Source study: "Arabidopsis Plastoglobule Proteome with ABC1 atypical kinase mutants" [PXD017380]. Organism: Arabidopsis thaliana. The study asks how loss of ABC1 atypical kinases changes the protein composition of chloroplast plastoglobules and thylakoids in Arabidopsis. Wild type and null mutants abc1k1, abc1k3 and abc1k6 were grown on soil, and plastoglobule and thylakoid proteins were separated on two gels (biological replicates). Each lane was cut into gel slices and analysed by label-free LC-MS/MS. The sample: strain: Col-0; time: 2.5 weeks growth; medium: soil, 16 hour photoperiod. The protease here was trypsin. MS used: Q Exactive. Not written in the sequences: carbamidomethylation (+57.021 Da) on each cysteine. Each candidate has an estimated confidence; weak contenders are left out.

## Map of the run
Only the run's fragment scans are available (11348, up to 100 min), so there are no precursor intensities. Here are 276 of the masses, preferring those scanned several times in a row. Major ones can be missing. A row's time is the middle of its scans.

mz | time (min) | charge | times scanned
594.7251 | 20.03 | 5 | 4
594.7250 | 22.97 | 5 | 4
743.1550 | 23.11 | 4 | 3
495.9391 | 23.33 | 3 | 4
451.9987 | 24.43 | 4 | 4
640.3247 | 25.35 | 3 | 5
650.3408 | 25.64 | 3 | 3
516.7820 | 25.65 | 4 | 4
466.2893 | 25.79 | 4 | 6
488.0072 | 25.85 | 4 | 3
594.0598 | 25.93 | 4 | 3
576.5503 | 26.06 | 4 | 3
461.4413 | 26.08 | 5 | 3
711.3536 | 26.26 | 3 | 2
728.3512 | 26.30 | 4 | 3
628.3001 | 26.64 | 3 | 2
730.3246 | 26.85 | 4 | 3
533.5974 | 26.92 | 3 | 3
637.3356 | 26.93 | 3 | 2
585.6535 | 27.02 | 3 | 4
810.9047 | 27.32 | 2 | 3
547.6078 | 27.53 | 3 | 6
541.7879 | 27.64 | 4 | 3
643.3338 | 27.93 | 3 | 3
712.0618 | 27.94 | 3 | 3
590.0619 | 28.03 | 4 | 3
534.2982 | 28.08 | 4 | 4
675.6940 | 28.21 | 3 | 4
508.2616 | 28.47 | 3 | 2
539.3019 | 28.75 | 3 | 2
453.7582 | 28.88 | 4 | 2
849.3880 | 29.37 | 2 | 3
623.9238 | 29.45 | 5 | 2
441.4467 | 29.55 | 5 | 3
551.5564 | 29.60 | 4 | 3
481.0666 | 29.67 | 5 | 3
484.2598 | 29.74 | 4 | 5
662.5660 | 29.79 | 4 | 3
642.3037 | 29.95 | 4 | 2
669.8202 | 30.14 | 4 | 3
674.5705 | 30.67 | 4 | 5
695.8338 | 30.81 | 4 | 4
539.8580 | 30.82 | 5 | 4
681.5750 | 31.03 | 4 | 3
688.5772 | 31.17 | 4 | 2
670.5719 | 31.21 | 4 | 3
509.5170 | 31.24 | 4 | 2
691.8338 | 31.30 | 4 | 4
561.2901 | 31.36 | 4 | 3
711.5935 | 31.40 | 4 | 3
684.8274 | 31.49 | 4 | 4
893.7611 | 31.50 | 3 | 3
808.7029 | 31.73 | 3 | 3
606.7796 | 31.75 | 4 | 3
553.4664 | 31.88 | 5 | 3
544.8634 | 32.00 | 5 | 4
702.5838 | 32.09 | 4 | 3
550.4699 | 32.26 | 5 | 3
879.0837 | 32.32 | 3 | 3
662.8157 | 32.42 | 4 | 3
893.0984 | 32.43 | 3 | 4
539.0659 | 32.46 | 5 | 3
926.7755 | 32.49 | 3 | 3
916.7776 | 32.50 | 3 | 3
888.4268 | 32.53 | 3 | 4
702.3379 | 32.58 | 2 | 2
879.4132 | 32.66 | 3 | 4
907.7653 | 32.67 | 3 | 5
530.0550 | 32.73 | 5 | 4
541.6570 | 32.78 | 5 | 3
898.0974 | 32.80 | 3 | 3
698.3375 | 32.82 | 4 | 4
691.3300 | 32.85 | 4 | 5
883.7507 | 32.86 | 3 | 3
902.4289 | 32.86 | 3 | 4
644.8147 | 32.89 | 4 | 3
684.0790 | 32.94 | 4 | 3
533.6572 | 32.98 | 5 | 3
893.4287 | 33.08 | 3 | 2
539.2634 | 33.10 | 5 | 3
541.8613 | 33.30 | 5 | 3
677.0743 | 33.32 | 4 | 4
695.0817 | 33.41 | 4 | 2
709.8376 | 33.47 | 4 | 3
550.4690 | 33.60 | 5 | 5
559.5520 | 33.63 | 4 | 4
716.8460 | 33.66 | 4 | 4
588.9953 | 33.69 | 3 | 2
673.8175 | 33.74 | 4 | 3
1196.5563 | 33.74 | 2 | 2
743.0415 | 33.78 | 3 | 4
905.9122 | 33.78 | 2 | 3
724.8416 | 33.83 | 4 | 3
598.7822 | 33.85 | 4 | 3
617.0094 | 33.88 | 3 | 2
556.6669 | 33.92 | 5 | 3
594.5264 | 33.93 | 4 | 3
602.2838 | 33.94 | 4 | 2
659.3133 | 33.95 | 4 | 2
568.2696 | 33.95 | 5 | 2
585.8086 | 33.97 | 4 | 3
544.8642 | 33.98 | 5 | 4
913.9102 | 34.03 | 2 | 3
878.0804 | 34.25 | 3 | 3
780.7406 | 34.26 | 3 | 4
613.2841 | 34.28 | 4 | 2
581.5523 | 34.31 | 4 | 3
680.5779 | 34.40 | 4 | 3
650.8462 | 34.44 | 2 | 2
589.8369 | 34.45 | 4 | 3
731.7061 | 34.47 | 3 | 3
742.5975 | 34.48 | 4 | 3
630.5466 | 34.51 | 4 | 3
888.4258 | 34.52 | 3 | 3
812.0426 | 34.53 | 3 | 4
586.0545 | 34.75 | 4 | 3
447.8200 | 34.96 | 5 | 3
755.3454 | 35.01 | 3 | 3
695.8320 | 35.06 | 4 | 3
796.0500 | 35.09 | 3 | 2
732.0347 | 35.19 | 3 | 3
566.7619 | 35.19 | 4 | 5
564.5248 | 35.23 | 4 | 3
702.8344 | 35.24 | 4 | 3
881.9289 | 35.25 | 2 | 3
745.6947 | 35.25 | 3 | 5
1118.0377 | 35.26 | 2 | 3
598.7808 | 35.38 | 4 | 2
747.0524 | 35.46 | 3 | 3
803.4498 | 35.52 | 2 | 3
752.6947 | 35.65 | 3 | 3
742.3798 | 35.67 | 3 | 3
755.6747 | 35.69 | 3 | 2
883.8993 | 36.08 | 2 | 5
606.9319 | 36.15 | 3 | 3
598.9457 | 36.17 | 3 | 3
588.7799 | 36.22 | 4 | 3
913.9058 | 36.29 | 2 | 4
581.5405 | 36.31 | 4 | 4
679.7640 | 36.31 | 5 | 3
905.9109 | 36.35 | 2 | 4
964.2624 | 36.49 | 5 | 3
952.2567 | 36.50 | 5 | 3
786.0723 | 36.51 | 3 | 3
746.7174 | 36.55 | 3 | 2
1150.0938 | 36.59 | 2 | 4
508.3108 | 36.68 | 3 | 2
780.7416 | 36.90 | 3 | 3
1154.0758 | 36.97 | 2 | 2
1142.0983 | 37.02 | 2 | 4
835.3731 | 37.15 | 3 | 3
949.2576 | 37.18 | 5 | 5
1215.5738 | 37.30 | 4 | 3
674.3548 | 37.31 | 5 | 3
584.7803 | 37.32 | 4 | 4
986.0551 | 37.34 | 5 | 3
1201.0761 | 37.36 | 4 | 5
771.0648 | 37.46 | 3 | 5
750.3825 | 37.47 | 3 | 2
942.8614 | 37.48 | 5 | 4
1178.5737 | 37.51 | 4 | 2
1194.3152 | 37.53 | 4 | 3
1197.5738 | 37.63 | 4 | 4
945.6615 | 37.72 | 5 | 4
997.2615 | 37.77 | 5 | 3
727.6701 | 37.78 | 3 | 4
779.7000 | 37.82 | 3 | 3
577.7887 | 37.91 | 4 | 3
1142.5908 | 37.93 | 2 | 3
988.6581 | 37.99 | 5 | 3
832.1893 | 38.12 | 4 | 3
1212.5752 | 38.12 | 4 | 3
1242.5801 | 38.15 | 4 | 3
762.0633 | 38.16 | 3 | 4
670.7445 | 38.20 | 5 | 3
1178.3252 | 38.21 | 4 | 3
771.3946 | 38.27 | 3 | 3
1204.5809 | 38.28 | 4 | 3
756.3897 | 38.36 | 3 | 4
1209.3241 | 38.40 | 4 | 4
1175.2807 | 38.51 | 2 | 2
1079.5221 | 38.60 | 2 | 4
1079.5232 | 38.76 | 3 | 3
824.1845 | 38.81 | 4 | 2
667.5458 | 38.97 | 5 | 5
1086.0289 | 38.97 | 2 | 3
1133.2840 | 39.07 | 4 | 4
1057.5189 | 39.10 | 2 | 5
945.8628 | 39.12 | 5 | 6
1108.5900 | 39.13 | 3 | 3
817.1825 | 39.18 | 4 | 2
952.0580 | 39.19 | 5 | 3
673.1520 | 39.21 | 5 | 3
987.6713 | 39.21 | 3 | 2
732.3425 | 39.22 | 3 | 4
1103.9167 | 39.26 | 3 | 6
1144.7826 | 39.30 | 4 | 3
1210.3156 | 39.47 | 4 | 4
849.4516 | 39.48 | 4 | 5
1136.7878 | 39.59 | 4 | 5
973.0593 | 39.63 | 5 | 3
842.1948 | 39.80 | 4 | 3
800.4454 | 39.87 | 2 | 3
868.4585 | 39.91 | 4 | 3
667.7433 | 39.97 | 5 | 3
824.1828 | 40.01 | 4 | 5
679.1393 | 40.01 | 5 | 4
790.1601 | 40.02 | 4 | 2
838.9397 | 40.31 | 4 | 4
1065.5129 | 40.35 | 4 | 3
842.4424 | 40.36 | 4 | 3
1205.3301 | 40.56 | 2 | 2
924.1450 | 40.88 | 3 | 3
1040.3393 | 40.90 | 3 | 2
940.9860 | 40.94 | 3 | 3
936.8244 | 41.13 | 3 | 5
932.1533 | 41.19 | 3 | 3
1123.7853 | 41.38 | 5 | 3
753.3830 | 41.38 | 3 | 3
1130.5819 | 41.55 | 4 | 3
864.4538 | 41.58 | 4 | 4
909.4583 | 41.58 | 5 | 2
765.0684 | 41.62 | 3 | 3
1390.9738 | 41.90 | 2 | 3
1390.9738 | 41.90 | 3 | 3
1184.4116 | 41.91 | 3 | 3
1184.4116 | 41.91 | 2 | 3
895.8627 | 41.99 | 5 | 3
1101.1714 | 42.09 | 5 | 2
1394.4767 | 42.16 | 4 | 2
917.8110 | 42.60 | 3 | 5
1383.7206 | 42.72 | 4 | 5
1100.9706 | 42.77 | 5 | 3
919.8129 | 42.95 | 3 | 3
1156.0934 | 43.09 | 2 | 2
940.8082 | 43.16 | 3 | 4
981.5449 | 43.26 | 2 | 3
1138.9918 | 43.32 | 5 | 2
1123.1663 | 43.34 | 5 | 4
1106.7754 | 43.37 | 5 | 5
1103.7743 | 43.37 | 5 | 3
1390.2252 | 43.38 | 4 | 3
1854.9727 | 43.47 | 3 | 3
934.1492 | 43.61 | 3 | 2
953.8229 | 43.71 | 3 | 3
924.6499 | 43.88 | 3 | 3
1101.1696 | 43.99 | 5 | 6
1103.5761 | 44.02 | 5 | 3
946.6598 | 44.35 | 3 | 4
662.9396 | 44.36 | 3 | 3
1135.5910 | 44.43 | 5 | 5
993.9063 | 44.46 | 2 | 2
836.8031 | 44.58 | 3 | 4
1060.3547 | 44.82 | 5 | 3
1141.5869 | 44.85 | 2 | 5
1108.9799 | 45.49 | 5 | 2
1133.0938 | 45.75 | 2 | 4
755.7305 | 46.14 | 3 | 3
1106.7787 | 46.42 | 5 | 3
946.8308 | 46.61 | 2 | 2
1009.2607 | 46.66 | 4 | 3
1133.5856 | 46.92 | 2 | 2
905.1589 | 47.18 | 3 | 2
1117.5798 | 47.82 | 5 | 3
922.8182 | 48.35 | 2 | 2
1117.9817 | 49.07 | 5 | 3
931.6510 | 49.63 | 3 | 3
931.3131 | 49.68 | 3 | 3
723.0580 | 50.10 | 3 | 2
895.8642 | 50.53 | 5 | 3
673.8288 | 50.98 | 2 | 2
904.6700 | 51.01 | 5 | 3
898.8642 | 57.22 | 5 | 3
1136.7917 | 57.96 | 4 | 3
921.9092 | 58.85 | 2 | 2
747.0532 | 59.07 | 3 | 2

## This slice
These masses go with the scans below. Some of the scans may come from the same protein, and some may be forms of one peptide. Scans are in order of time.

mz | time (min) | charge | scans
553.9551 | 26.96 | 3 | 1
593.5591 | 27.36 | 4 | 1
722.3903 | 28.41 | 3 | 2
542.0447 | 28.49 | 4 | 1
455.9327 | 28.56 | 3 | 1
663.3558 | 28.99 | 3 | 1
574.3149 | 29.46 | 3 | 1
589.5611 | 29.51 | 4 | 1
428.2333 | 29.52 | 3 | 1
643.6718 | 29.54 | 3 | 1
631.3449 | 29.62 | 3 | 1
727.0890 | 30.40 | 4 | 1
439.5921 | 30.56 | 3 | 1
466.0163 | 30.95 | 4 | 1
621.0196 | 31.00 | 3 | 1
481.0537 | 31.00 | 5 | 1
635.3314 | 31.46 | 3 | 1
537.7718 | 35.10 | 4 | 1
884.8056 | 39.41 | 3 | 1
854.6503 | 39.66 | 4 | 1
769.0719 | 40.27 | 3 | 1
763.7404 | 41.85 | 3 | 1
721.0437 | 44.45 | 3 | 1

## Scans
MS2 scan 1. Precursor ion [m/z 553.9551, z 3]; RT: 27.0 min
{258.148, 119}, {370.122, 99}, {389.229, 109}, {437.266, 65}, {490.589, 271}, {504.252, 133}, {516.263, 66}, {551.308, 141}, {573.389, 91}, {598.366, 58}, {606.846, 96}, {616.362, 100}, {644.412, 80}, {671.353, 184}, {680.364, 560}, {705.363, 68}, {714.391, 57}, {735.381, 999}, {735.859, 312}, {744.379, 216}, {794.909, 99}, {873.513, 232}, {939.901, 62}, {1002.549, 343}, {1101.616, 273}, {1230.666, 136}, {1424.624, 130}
First choice: ATQEEVEEKNILEK
Confidence in the match: 0.99
Annotation:
258.148,y2-H2O
551.308,y9^2+
598.366,y5-H2O
616.362,y5
671.353,y11-H2O^2+
680.364,y11^2+
735.381,y12-H2O^2+
735.859,y12-NH3^2+
744.379,y12^2+
794.909,y13^2+
873.513,y7
1002.549,y8
1101.616,y9
1230.666,y10

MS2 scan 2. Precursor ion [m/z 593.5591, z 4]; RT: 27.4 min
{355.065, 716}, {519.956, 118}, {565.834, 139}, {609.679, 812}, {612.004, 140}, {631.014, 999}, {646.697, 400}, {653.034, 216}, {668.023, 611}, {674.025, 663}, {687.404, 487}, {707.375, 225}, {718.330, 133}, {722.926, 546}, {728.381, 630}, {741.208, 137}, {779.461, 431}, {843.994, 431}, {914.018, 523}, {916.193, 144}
First choice: STYEGM[Oxidation]ELADKNKRPFVLTR
Confidence in the match: 0.90
Annotation:
565.834,y9^2+
612.004,y15^3+
631.014,y16^3+
674.025,y17^3+
687.404,y11^2+
722.926,y12^2+
728.381,y18^3+
779.461,y13^2+
843.994,y14^2+

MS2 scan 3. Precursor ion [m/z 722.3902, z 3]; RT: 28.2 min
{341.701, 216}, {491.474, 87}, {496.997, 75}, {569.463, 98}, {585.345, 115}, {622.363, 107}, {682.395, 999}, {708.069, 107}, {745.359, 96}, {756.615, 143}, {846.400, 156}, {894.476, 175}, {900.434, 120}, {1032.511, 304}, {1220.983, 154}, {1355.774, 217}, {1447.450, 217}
First choice: ATEELKLKQETPDPPEALR
Confidence in the match: 0.60
Annotation:
341.701,y6^2+
585.345,y5
682.395,y6
894.476,y8

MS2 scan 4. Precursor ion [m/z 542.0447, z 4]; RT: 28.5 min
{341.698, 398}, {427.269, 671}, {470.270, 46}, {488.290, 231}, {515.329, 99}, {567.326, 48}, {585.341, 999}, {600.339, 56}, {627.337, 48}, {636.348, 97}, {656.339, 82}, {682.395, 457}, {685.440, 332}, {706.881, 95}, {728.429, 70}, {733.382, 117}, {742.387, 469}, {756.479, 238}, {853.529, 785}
First choice: ATEELKLKQETPDPPEALR
Confidence in the match: 0.60
Annotation:
341.698,y6^2+
470.270,y4-H2O
488.290,y4
567.326,y5-H2O
585.341,y5
627.337,b11-H2O^2+
636.348,b11^2+
682.395,y6
733.382,b13-H2O^2+
742.387,b13^2+

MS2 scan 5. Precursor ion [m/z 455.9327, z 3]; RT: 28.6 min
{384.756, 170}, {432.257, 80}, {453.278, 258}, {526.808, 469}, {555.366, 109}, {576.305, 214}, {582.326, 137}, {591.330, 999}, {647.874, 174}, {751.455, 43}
First choice: ALEFHGRPLLGR
Confidence in the match: 0.90
Annotation:
453.278,y8^2+
526.808,y9^2+
555.366,y5
582.326,y10-H2O^2+
591.330,y10^2+
647.874,y11^2+
751.455,y7-NH3

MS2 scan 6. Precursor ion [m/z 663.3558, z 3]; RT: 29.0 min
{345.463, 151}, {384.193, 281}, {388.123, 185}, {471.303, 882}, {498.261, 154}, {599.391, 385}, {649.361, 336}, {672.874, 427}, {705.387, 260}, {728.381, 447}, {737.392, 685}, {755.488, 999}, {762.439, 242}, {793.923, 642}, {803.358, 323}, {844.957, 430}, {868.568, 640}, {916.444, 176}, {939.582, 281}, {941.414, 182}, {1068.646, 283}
First choice: ATQTIEEM[Oxidation]EALGVKPNIK
Confidence in the match: 0.90
Annotation:
384.193,b4-H2O
471.303,y4
498.261,b5-NH3
599.391,y5
672.874,y12^2+
705.387,y13-CH4SO^2+
728.381,y13-H2O^2+
737.392,y13^2+
755.488,y7
793.923,y14^2+
868.568,y8
939.582,y9
1068.646,y10

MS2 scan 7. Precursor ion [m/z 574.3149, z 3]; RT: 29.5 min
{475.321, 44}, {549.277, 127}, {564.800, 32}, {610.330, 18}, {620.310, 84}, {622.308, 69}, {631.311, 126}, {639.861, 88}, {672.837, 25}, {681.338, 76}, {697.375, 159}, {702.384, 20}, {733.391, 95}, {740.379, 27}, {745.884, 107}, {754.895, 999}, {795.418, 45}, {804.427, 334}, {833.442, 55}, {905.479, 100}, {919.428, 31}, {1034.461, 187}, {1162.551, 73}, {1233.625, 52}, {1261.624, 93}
First choice: LVDDASRFLNDKVTK
Confidence in the match: 0.90
Annotation:
475.321,y4
639.861,y11^2+
697.375,y12^2+
745.884,y13-H2O^2+
754.895,y13^2+
795.418,y14-H2O^2+
804.427,y14^2+

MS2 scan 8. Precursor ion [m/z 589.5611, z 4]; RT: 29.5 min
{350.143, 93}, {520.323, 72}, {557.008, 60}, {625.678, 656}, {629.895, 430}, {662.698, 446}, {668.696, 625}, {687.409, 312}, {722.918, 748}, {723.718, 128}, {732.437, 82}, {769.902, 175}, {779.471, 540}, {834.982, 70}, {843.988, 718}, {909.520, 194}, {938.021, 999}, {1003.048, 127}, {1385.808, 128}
Against scan 2, this peptide measures about 15.99 Da lighter. The peaks in common include scan 2's y11^2+, y12^2+, y13^2+ and y14^2+. Moved by the same mass, divided by the ion's charge: scan 2's y16^3+ to 625.678, y17^3+ to 668.696.
First choice: STYEGMELADKNKRPFVLTR
Confidence in the match: 0.90
Annotation:
625.678,y16^3+
629.895,y10^2+
668.696,y17^3+
687.409,y11^2+
722.918,y12^2+
732.437,y6
779.471,y13^2+
834.982,y14-H2O^2+
843.988,y14^2+
909.520,y15^2+
938.021,y16^2+

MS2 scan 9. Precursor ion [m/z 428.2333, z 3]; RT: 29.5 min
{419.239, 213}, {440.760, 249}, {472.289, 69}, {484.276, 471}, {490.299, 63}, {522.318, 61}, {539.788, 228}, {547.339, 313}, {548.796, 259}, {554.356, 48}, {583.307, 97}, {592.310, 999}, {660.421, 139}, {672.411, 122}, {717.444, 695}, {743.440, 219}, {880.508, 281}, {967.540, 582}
First choice: VSESYGLKFPR
Confidence in the match: 0.99
Annotation:
419.239,y3
440.760,y7^2+
484.276,y8^2+
539.788,y9-H2O^2+
547.339,y4
548.796,y9^2+
583.307,y10-H2O^2+
592.310,y10^2+
660.421,y5
717.444,y6
880.508,y7
967.540,y8

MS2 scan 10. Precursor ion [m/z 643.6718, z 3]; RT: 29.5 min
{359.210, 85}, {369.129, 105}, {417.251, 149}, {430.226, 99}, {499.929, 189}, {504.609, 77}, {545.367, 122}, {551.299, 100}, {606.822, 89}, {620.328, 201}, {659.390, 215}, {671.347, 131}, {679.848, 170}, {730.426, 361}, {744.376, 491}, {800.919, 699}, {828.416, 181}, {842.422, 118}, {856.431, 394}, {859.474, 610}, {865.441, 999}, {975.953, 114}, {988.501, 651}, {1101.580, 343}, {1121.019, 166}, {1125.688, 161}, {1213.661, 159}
First choice: AKELEEQLEEANKLER
Confidence in the match: 0.99
Annotation:
417.251,y3
551.299,y9^2+
606.822,y10-NH3^2+
659.390,y5
671.347,y11-NH3^2+
679.848,y11^2+
730.426,y6
744.376,y12^2+
800.919,y13^2+
828.416,b7
842.422,y7-NH3
856.431,y14-H2O^2+
859.474,y7
865.441,y14^2+
988.501,y8
1101.580,y9

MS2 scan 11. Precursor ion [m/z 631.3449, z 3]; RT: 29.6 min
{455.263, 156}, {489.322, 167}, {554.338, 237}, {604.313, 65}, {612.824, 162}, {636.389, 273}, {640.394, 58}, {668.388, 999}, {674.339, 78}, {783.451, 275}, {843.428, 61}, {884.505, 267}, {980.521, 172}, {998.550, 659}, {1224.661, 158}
First choice: RQAVVNPENTFFSVKR
Confidence in the match: 0.90
Annotation:
489.322,y4
554.338,b5
604.313,y10-NH3^2+
612.824,y10^2+
636.389,y5
640.394,a6
668.388,b6
783.451,y6
884.505,y7
980.521,y8-H2O
998.550,y8
1224.661,y10

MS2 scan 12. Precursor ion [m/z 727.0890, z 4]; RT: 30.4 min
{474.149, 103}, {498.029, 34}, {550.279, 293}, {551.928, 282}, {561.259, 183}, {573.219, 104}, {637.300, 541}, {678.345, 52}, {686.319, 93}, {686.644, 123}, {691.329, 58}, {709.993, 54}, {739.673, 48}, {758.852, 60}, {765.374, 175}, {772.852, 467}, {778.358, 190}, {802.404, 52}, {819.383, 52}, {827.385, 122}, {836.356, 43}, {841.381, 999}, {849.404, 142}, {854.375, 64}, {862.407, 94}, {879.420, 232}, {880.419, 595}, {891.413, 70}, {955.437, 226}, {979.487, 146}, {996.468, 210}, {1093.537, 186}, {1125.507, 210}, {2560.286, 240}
First choice: FSTNRDDGSFRGFGHVEFASSEEAQK
Confidence in the match: 0.90
Annotation:
561.259,b15^3+
637.300,b17^3+
686.319,b18^3+
691.329,y6
709.993,b19^3+
772.852,b14^2+
778.358,y7
819.383,y22^3+
836.356,b7
841.381,b15^2+
849.404,y8
955.437,b17^2+
996.468,y9
1125.507,y10
Another precursor seems to contribute: DDENVNSQPFMR (2+), giving b4 474.149, b5 573.219, y5 678.345, y6 765.374, y7 879.420

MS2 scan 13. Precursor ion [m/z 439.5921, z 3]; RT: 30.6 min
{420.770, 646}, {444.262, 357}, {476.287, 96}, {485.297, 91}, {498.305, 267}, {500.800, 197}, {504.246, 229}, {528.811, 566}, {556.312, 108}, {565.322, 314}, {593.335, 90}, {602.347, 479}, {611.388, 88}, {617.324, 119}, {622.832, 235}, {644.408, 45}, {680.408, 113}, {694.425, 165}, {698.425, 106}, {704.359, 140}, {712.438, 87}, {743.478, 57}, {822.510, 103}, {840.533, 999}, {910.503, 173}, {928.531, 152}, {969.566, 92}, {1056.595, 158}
First choice: LFSEPVRLVEK
Confidence in the match: 0.99
Annotation:
420.770,y7^2+
476.287,y8-H2O^2+
485.297,y8^2+
528.811,y9^2+
593.335,y10-H2O^2+
602.347,y10^2+
644.408,y5
694.425,internal-PVRLVE
743.478,y6
822.510,y7-H2O
840.533,y7
969.566,y8
1056.595,y9
Another precursor seems to contribute: RVLELSLEEAR (3+), giving b4 498.305, y4 504.246, b5 611.388, y5 617.324, b6 698.425, y6 704.359

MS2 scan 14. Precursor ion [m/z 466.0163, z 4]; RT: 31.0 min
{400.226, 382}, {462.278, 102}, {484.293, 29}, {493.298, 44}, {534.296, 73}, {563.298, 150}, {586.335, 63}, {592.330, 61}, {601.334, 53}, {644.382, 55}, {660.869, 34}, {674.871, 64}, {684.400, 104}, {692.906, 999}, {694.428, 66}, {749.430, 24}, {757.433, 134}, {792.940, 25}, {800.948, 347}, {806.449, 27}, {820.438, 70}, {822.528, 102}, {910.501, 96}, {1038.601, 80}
Against scan 13, this peptide measures about 544.28 Da heavier. Moved by the same mass, divided by the ion's charge: scan 13's y7^2+ to 692.906 (y12^2+ here), y8^2+ to 757.433 (y13^2+ here), y9^2+ to 800.948 (y14^2+ here).
First choice: LFSEPVRLVEKYPAGR
Confidence in the match: 0.90
Annotation:
400.226,y4
462.278,y12^3+
534.296,y14^3+
563.298,y5
586.335,y10-NH3^2+
644.382,y11^2+
684.400,y12-NH3^2+
692.906,y12^2+
694.428,internal-PVRLVE
757.433,y13^2+
800.948,y14^2+
806.449,b14-H2O^2+
820.438,y7

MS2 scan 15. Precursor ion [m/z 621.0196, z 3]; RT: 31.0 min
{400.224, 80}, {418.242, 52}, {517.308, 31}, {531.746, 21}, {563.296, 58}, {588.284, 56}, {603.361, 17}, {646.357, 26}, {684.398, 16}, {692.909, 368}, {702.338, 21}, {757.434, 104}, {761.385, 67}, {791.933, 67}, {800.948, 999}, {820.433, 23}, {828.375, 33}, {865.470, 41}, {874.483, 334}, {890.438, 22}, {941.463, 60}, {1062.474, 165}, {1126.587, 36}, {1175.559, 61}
The same neutral mass as scan 14, in a different charge state and at about the same time. Shared peaks include that scan's y5, y7, y12^2+, y13^2+ and y14^2+.
First choice: LFSEPVRLVEKYPAGR
Confidence in the match: 0.90
Annotation:
563.296,y5
684.398,y12-NH3^2+
692.909,y12^2+
757.434,y13^2+
791.933,y14-H2O^2+
800.948,y14^2+
820.433,y7
865.470,y15-H2O^2+
874.483,y15^2+

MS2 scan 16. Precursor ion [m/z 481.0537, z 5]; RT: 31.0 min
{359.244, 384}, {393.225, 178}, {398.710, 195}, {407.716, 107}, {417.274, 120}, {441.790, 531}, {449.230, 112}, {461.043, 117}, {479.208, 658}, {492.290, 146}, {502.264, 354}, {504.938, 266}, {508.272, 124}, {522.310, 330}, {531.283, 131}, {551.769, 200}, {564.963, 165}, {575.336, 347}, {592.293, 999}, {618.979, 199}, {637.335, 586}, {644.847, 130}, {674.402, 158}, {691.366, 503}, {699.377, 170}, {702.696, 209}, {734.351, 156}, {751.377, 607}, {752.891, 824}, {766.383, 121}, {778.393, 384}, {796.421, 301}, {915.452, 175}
First choice: TPPKDSTGIPHILEHSVLCGSR
Confidence in the match: 0.90
Annotation:
449.230,b9^2+
479.208,y4
502.264,y13^3+
592.293,y5
691.366,y6
702.696,y19^3+
752.891,y13^2+
766.383,b8-H2O
778.393,y7
915.452,y8

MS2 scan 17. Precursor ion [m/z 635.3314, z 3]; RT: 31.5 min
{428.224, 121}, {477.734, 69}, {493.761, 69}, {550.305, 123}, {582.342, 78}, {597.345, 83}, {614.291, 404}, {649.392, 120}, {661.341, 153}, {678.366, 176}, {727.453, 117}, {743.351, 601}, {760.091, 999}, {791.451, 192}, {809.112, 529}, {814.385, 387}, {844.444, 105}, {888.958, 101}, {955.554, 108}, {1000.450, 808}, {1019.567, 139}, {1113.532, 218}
First choice: RGDVWEAADLIQQM[Oxidation]KK
Confidence in the match: 0.99
Annotation:
428.224,b4
550.305,y4
661.341,y5-NH3
678.366,y5
727.453,y6-CH4SO
743.351,b6
791.451,y6
814.385,b7
1000.450,b9
1019.567,y8
1113.532,b10

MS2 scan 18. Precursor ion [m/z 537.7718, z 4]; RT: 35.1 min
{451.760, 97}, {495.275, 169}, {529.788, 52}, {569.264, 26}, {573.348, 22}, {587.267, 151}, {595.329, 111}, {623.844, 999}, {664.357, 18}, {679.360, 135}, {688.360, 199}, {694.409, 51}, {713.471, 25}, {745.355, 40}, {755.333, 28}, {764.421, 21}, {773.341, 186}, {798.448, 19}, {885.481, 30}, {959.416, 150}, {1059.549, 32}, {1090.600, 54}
First choice: KVDEDWEGISSSLEEIRR
Confidence in the match: 0.90
Annotation:
451.760,y7^2+
495.275,y8^2+
529.788,y9-H2O^2+
569.264,b5-H2O
573.348,y4
587.267,b5
595.329,y10^2+
623.844,y11^2+
679.360,y12-H2O^2+
688.360,y12^2+
745.355,a6
755.333,b6-H2O
773.341,b6
798.448,y6-NH3
885.481,y7-NH3
959.416,b8
1059.549,y9-NH3

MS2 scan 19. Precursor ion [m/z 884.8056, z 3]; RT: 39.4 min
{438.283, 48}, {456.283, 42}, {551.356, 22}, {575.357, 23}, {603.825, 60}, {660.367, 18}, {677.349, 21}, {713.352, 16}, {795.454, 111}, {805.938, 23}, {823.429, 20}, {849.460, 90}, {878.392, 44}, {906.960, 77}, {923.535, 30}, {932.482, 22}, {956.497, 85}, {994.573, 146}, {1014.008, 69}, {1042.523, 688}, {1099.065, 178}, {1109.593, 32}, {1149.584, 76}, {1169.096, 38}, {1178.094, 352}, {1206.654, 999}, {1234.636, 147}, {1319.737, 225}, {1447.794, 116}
First choice: AIIGTIGDVDSYQLPDAKGYSSLLR
Confidence in the match: 0.99
Annotation:
456.283,b5
551.356,b6-H2O
575.357,y5
603.825,y11^2+
660.367,y12^2+
805.938,y14^2+
823.429,y23^3+
849.460,y15^2+
906.960,y16^2+
923.535,y8
956.497,y17^2+
994.573,y9
1014.008,y18^2+
1099.065,y20^2+
1109.593,y10
1149.584,y21^2+
1169.096,y22-H2O^2+
1178.094,y22^2+
1206.654,y11
1234.636,y23^2+
1319.737,y12
1447.794,y13

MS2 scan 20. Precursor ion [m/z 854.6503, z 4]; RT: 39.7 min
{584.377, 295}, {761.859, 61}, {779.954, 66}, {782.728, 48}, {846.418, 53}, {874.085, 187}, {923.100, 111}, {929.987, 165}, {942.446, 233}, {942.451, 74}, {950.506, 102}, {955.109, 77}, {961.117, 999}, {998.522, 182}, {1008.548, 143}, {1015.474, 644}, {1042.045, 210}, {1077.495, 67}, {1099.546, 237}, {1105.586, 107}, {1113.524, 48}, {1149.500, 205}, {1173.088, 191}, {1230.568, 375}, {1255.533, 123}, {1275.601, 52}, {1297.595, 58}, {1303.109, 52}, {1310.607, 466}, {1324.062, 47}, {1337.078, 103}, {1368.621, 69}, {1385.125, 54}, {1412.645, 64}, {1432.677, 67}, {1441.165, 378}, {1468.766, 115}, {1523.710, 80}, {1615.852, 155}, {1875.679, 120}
First choice: VSGGAYGGFCDFDSHSGVFSYLSYRDPNLLK
Confidence in the match: 0.90
Annotation:
584.377,y5
874.085,y22^3+
923.100,y23^3+
929.987,y16^2+
961.117,y25^3+
998.522,y17^2+
1015.474,y26^3+
1042.045,y18^2+
1099.546,y19^2+
1105.586,y9
1173.088,y20^2+
1310.607,y22^2+
1412.645,y24^2+
1432.677,y25-NH3^2+
1441.165,y25^2+
1468.766,y12
1615.852,y13

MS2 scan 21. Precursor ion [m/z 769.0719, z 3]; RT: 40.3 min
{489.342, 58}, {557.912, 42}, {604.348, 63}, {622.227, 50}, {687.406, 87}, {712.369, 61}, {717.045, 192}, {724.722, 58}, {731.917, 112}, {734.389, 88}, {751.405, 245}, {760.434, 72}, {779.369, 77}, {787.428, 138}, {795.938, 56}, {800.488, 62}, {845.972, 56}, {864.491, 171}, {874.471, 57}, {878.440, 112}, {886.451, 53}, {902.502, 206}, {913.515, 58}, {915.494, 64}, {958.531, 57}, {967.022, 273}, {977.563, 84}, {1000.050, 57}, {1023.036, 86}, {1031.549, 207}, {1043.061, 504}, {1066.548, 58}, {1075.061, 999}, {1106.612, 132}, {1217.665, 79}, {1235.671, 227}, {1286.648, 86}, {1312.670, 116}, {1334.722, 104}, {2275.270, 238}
First choice: GVSEENVQKVEELIM[Oxidation]DTLKK
Confidence in the match: 0.99
Annotation:
489.342,y4
687.406,y6-CH4SO
717.045,y18^3+
731.917,y12^2+
751.405,y6
787.428,y13-NH3^2+
795.938,y13^2+
800.488,y7-CH4SO
864.491,y7
902.502,y15^2+
967.022,y16^2+
977.563,y8
1023.036,y17-NH3^2+
1031.549,y17^2+
1043.061,y18-CH4SO^2+
1066.548,y18-NH3^2+
1075.061,y18^2+
1106.612,y9
1235.671,y10
1334.722,y11

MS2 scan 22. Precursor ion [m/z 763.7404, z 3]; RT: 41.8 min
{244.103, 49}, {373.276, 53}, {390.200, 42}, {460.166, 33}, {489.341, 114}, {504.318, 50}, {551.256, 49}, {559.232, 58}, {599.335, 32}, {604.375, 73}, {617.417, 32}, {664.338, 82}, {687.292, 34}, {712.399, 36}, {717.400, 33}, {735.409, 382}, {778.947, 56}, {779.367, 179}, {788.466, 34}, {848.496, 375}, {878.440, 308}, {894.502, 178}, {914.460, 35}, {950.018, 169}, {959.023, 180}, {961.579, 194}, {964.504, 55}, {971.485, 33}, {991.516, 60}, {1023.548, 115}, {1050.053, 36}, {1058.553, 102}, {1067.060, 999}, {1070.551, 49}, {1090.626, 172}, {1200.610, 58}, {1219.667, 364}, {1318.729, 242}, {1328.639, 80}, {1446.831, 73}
Compared with scan 21, this peptide measures about 15.99 Da lighter. Recurring here: scan 21's y4. Moved by the same mass: that scan's y6 to 735.409, y7 to 848.496, y8 to 961.579, y9 to 1090.626, y10 to 1219.667.
First choice: GVSEENVQKVEELIMDTLKK
Confidence in the match: 0.99
Annotation:
460.166,internal-SEEN
489.341,y4
604.375,y5
717.400,y6-H2O
735.409,y6
778.947,y13-H2O^2+
848.496,y7
894.502,y15^2+
950.018,y16-H2O^2+
959.023,y16^2+
961.579,y8
971.485,b9
1023.548,y17^2+
1058.553,y18-NH3^2+
1067.060,y18^2+
1070.551,b10
1090.626,y9
1219.667,y10
1318.729,y11
1328.639,b12
1446.831,y12

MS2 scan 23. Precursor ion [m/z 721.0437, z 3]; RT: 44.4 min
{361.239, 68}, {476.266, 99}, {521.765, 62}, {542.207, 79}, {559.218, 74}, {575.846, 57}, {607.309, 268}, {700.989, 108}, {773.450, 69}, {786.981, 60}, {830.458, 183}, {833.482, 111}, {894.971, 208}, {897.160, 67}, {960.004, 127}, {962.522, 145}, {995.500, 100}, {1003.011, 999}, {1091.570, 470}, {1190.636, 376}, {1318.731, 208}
Relative to scan 22, this peptide measures about 128.09 Da lighter. Moved by the same mass: scan 22's y6 to 607.309 (y5 here), y8 to 833.482 (y7 here), y9 to 962.522 (y8 here), y10 to 1091.570 (y9 here), y11 to 1190.636 (y10 here).
First choice: GVSEENVQKVEELIMDTLK
Confidence in the match: 0.99
Annotation:
361.239,y3
476.266,y4
607.309,y5
830.458,y14^2+
833.482,y7
894.971,y15^2+
962.522,y8
1003.011,y17^2+
1091.570,y9
1190.636,y10
1318.731,y11

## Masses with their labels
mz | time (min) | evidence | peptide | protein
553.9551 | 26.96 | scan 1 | ATQEEVEEKNILEK | PREP1
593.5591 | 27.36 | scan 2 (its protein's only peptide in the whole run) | STYEGM[Oxidation]ELADKNKRPFVLTR | HGL1 (A0A178VA43) (rests on one peptide)
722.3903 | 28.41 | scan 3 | ATEELKLKQETPDPPEALR (uncertain) | PREP1, if the peptide is right
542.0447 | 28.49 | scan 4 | ATEELKLKQETPDPPEALR (uncertain) | PREP1, if the peptide is right
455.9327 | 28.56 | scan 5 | ALEFHGRPLLGR | NUCL1
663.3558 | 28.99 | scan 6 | ATQTIEEM[Oxidation]EALGVKPNIK | PPR4
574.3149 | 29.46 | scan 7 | LVDDASRFLNDKVTK | HSP70-6 (or a close relative)
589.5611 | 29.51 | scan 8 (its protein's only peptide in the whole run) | STYEGMELADKNKRPFVLTR | HGL1 (A0A178VA43) (rests on one peptide)
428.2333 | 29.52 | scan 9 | VSESYGLKFPR | At5g05200
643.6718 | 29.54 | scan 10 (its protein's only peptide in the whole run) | AKELEEQLEEANKLER | At5g16730 (rests on one peptide)
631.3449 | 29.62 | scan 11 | RQAVVNPENTFFSVKR | HSP70-6 (or a close relative)
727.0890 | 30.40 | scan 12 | FSTNRDDGSFRGFGHVEFASSEEAQK | NUCL1
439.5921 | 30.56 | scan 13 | LFSEPVRLVEK | PREP1
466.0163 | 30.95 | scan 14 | LFSEPVRLVEKYPAGR | PREP1
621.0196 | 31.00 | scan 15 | LFSEPVRLVEKYPAGR | PREP1
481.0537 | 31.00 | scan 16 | TPPKDSTGIPHILEHSVLCGSR | PREP1 (or a close relative)
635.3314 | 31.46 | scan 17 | RGDVWEAADLIQQM[Oxidation]KK | PPR4
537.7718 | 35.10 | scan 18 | KVDEDWEGISSSLEEIRR | PREP1
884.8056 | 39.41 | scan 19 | AIIGTIGDVDSYQLPDAKGYSSLLR | PREP1
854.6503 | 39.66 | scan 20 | VSGGAYGGFCDFDSHSGVFSYLSYRDPNLLK | PREP1
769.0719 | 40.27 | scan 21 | GVSEENVQKVEELIM[Oxidation]DTLKK | PREP1
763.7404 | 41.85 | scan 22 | GVSEENVQKVEELIMDTLKK | PREP1
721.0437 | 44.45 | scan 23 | GVSEENVQKVEELIMDTLK | PREP1

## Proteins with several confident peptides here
- Scans 1, 13, 14, 15, 16, 18, 19, 20, 21, 22 and 23: 9 peptides of Presequence protease 1, chloroplastic/mitochondrial (PREP1, Q9LJL3). These scans cover residues 152-173, 360-375, 452-471, 573-586, 818-835, 934-964 and 989-1013 of its 1080 residues. 1 of the peptides could also come from a close relative. Scans 3 and 4 may belong here too.
- Scans 5 and 12: 2 peptides of Nucleolin 1 (NUCL1, Q9FVQ1). These scans cover residues 328-365 of its 557 residues.
- Scans 6 and 17: 2 peptides of Pentatricopeptide repeat-containing protein At5g04810, chloroplastic (PPR4, Q0WMY5). These scans cover residues 742-757 and 783-800 of its 952 residues.
- Scans 7 and 11: 2 peptides of Heat shock 70 kDa protein 6, chloroplastic (HSP70-6, Q9STW6). These scans cover residues 132-147 and 199-213 of its 718 residues. Each could also come from a close relative.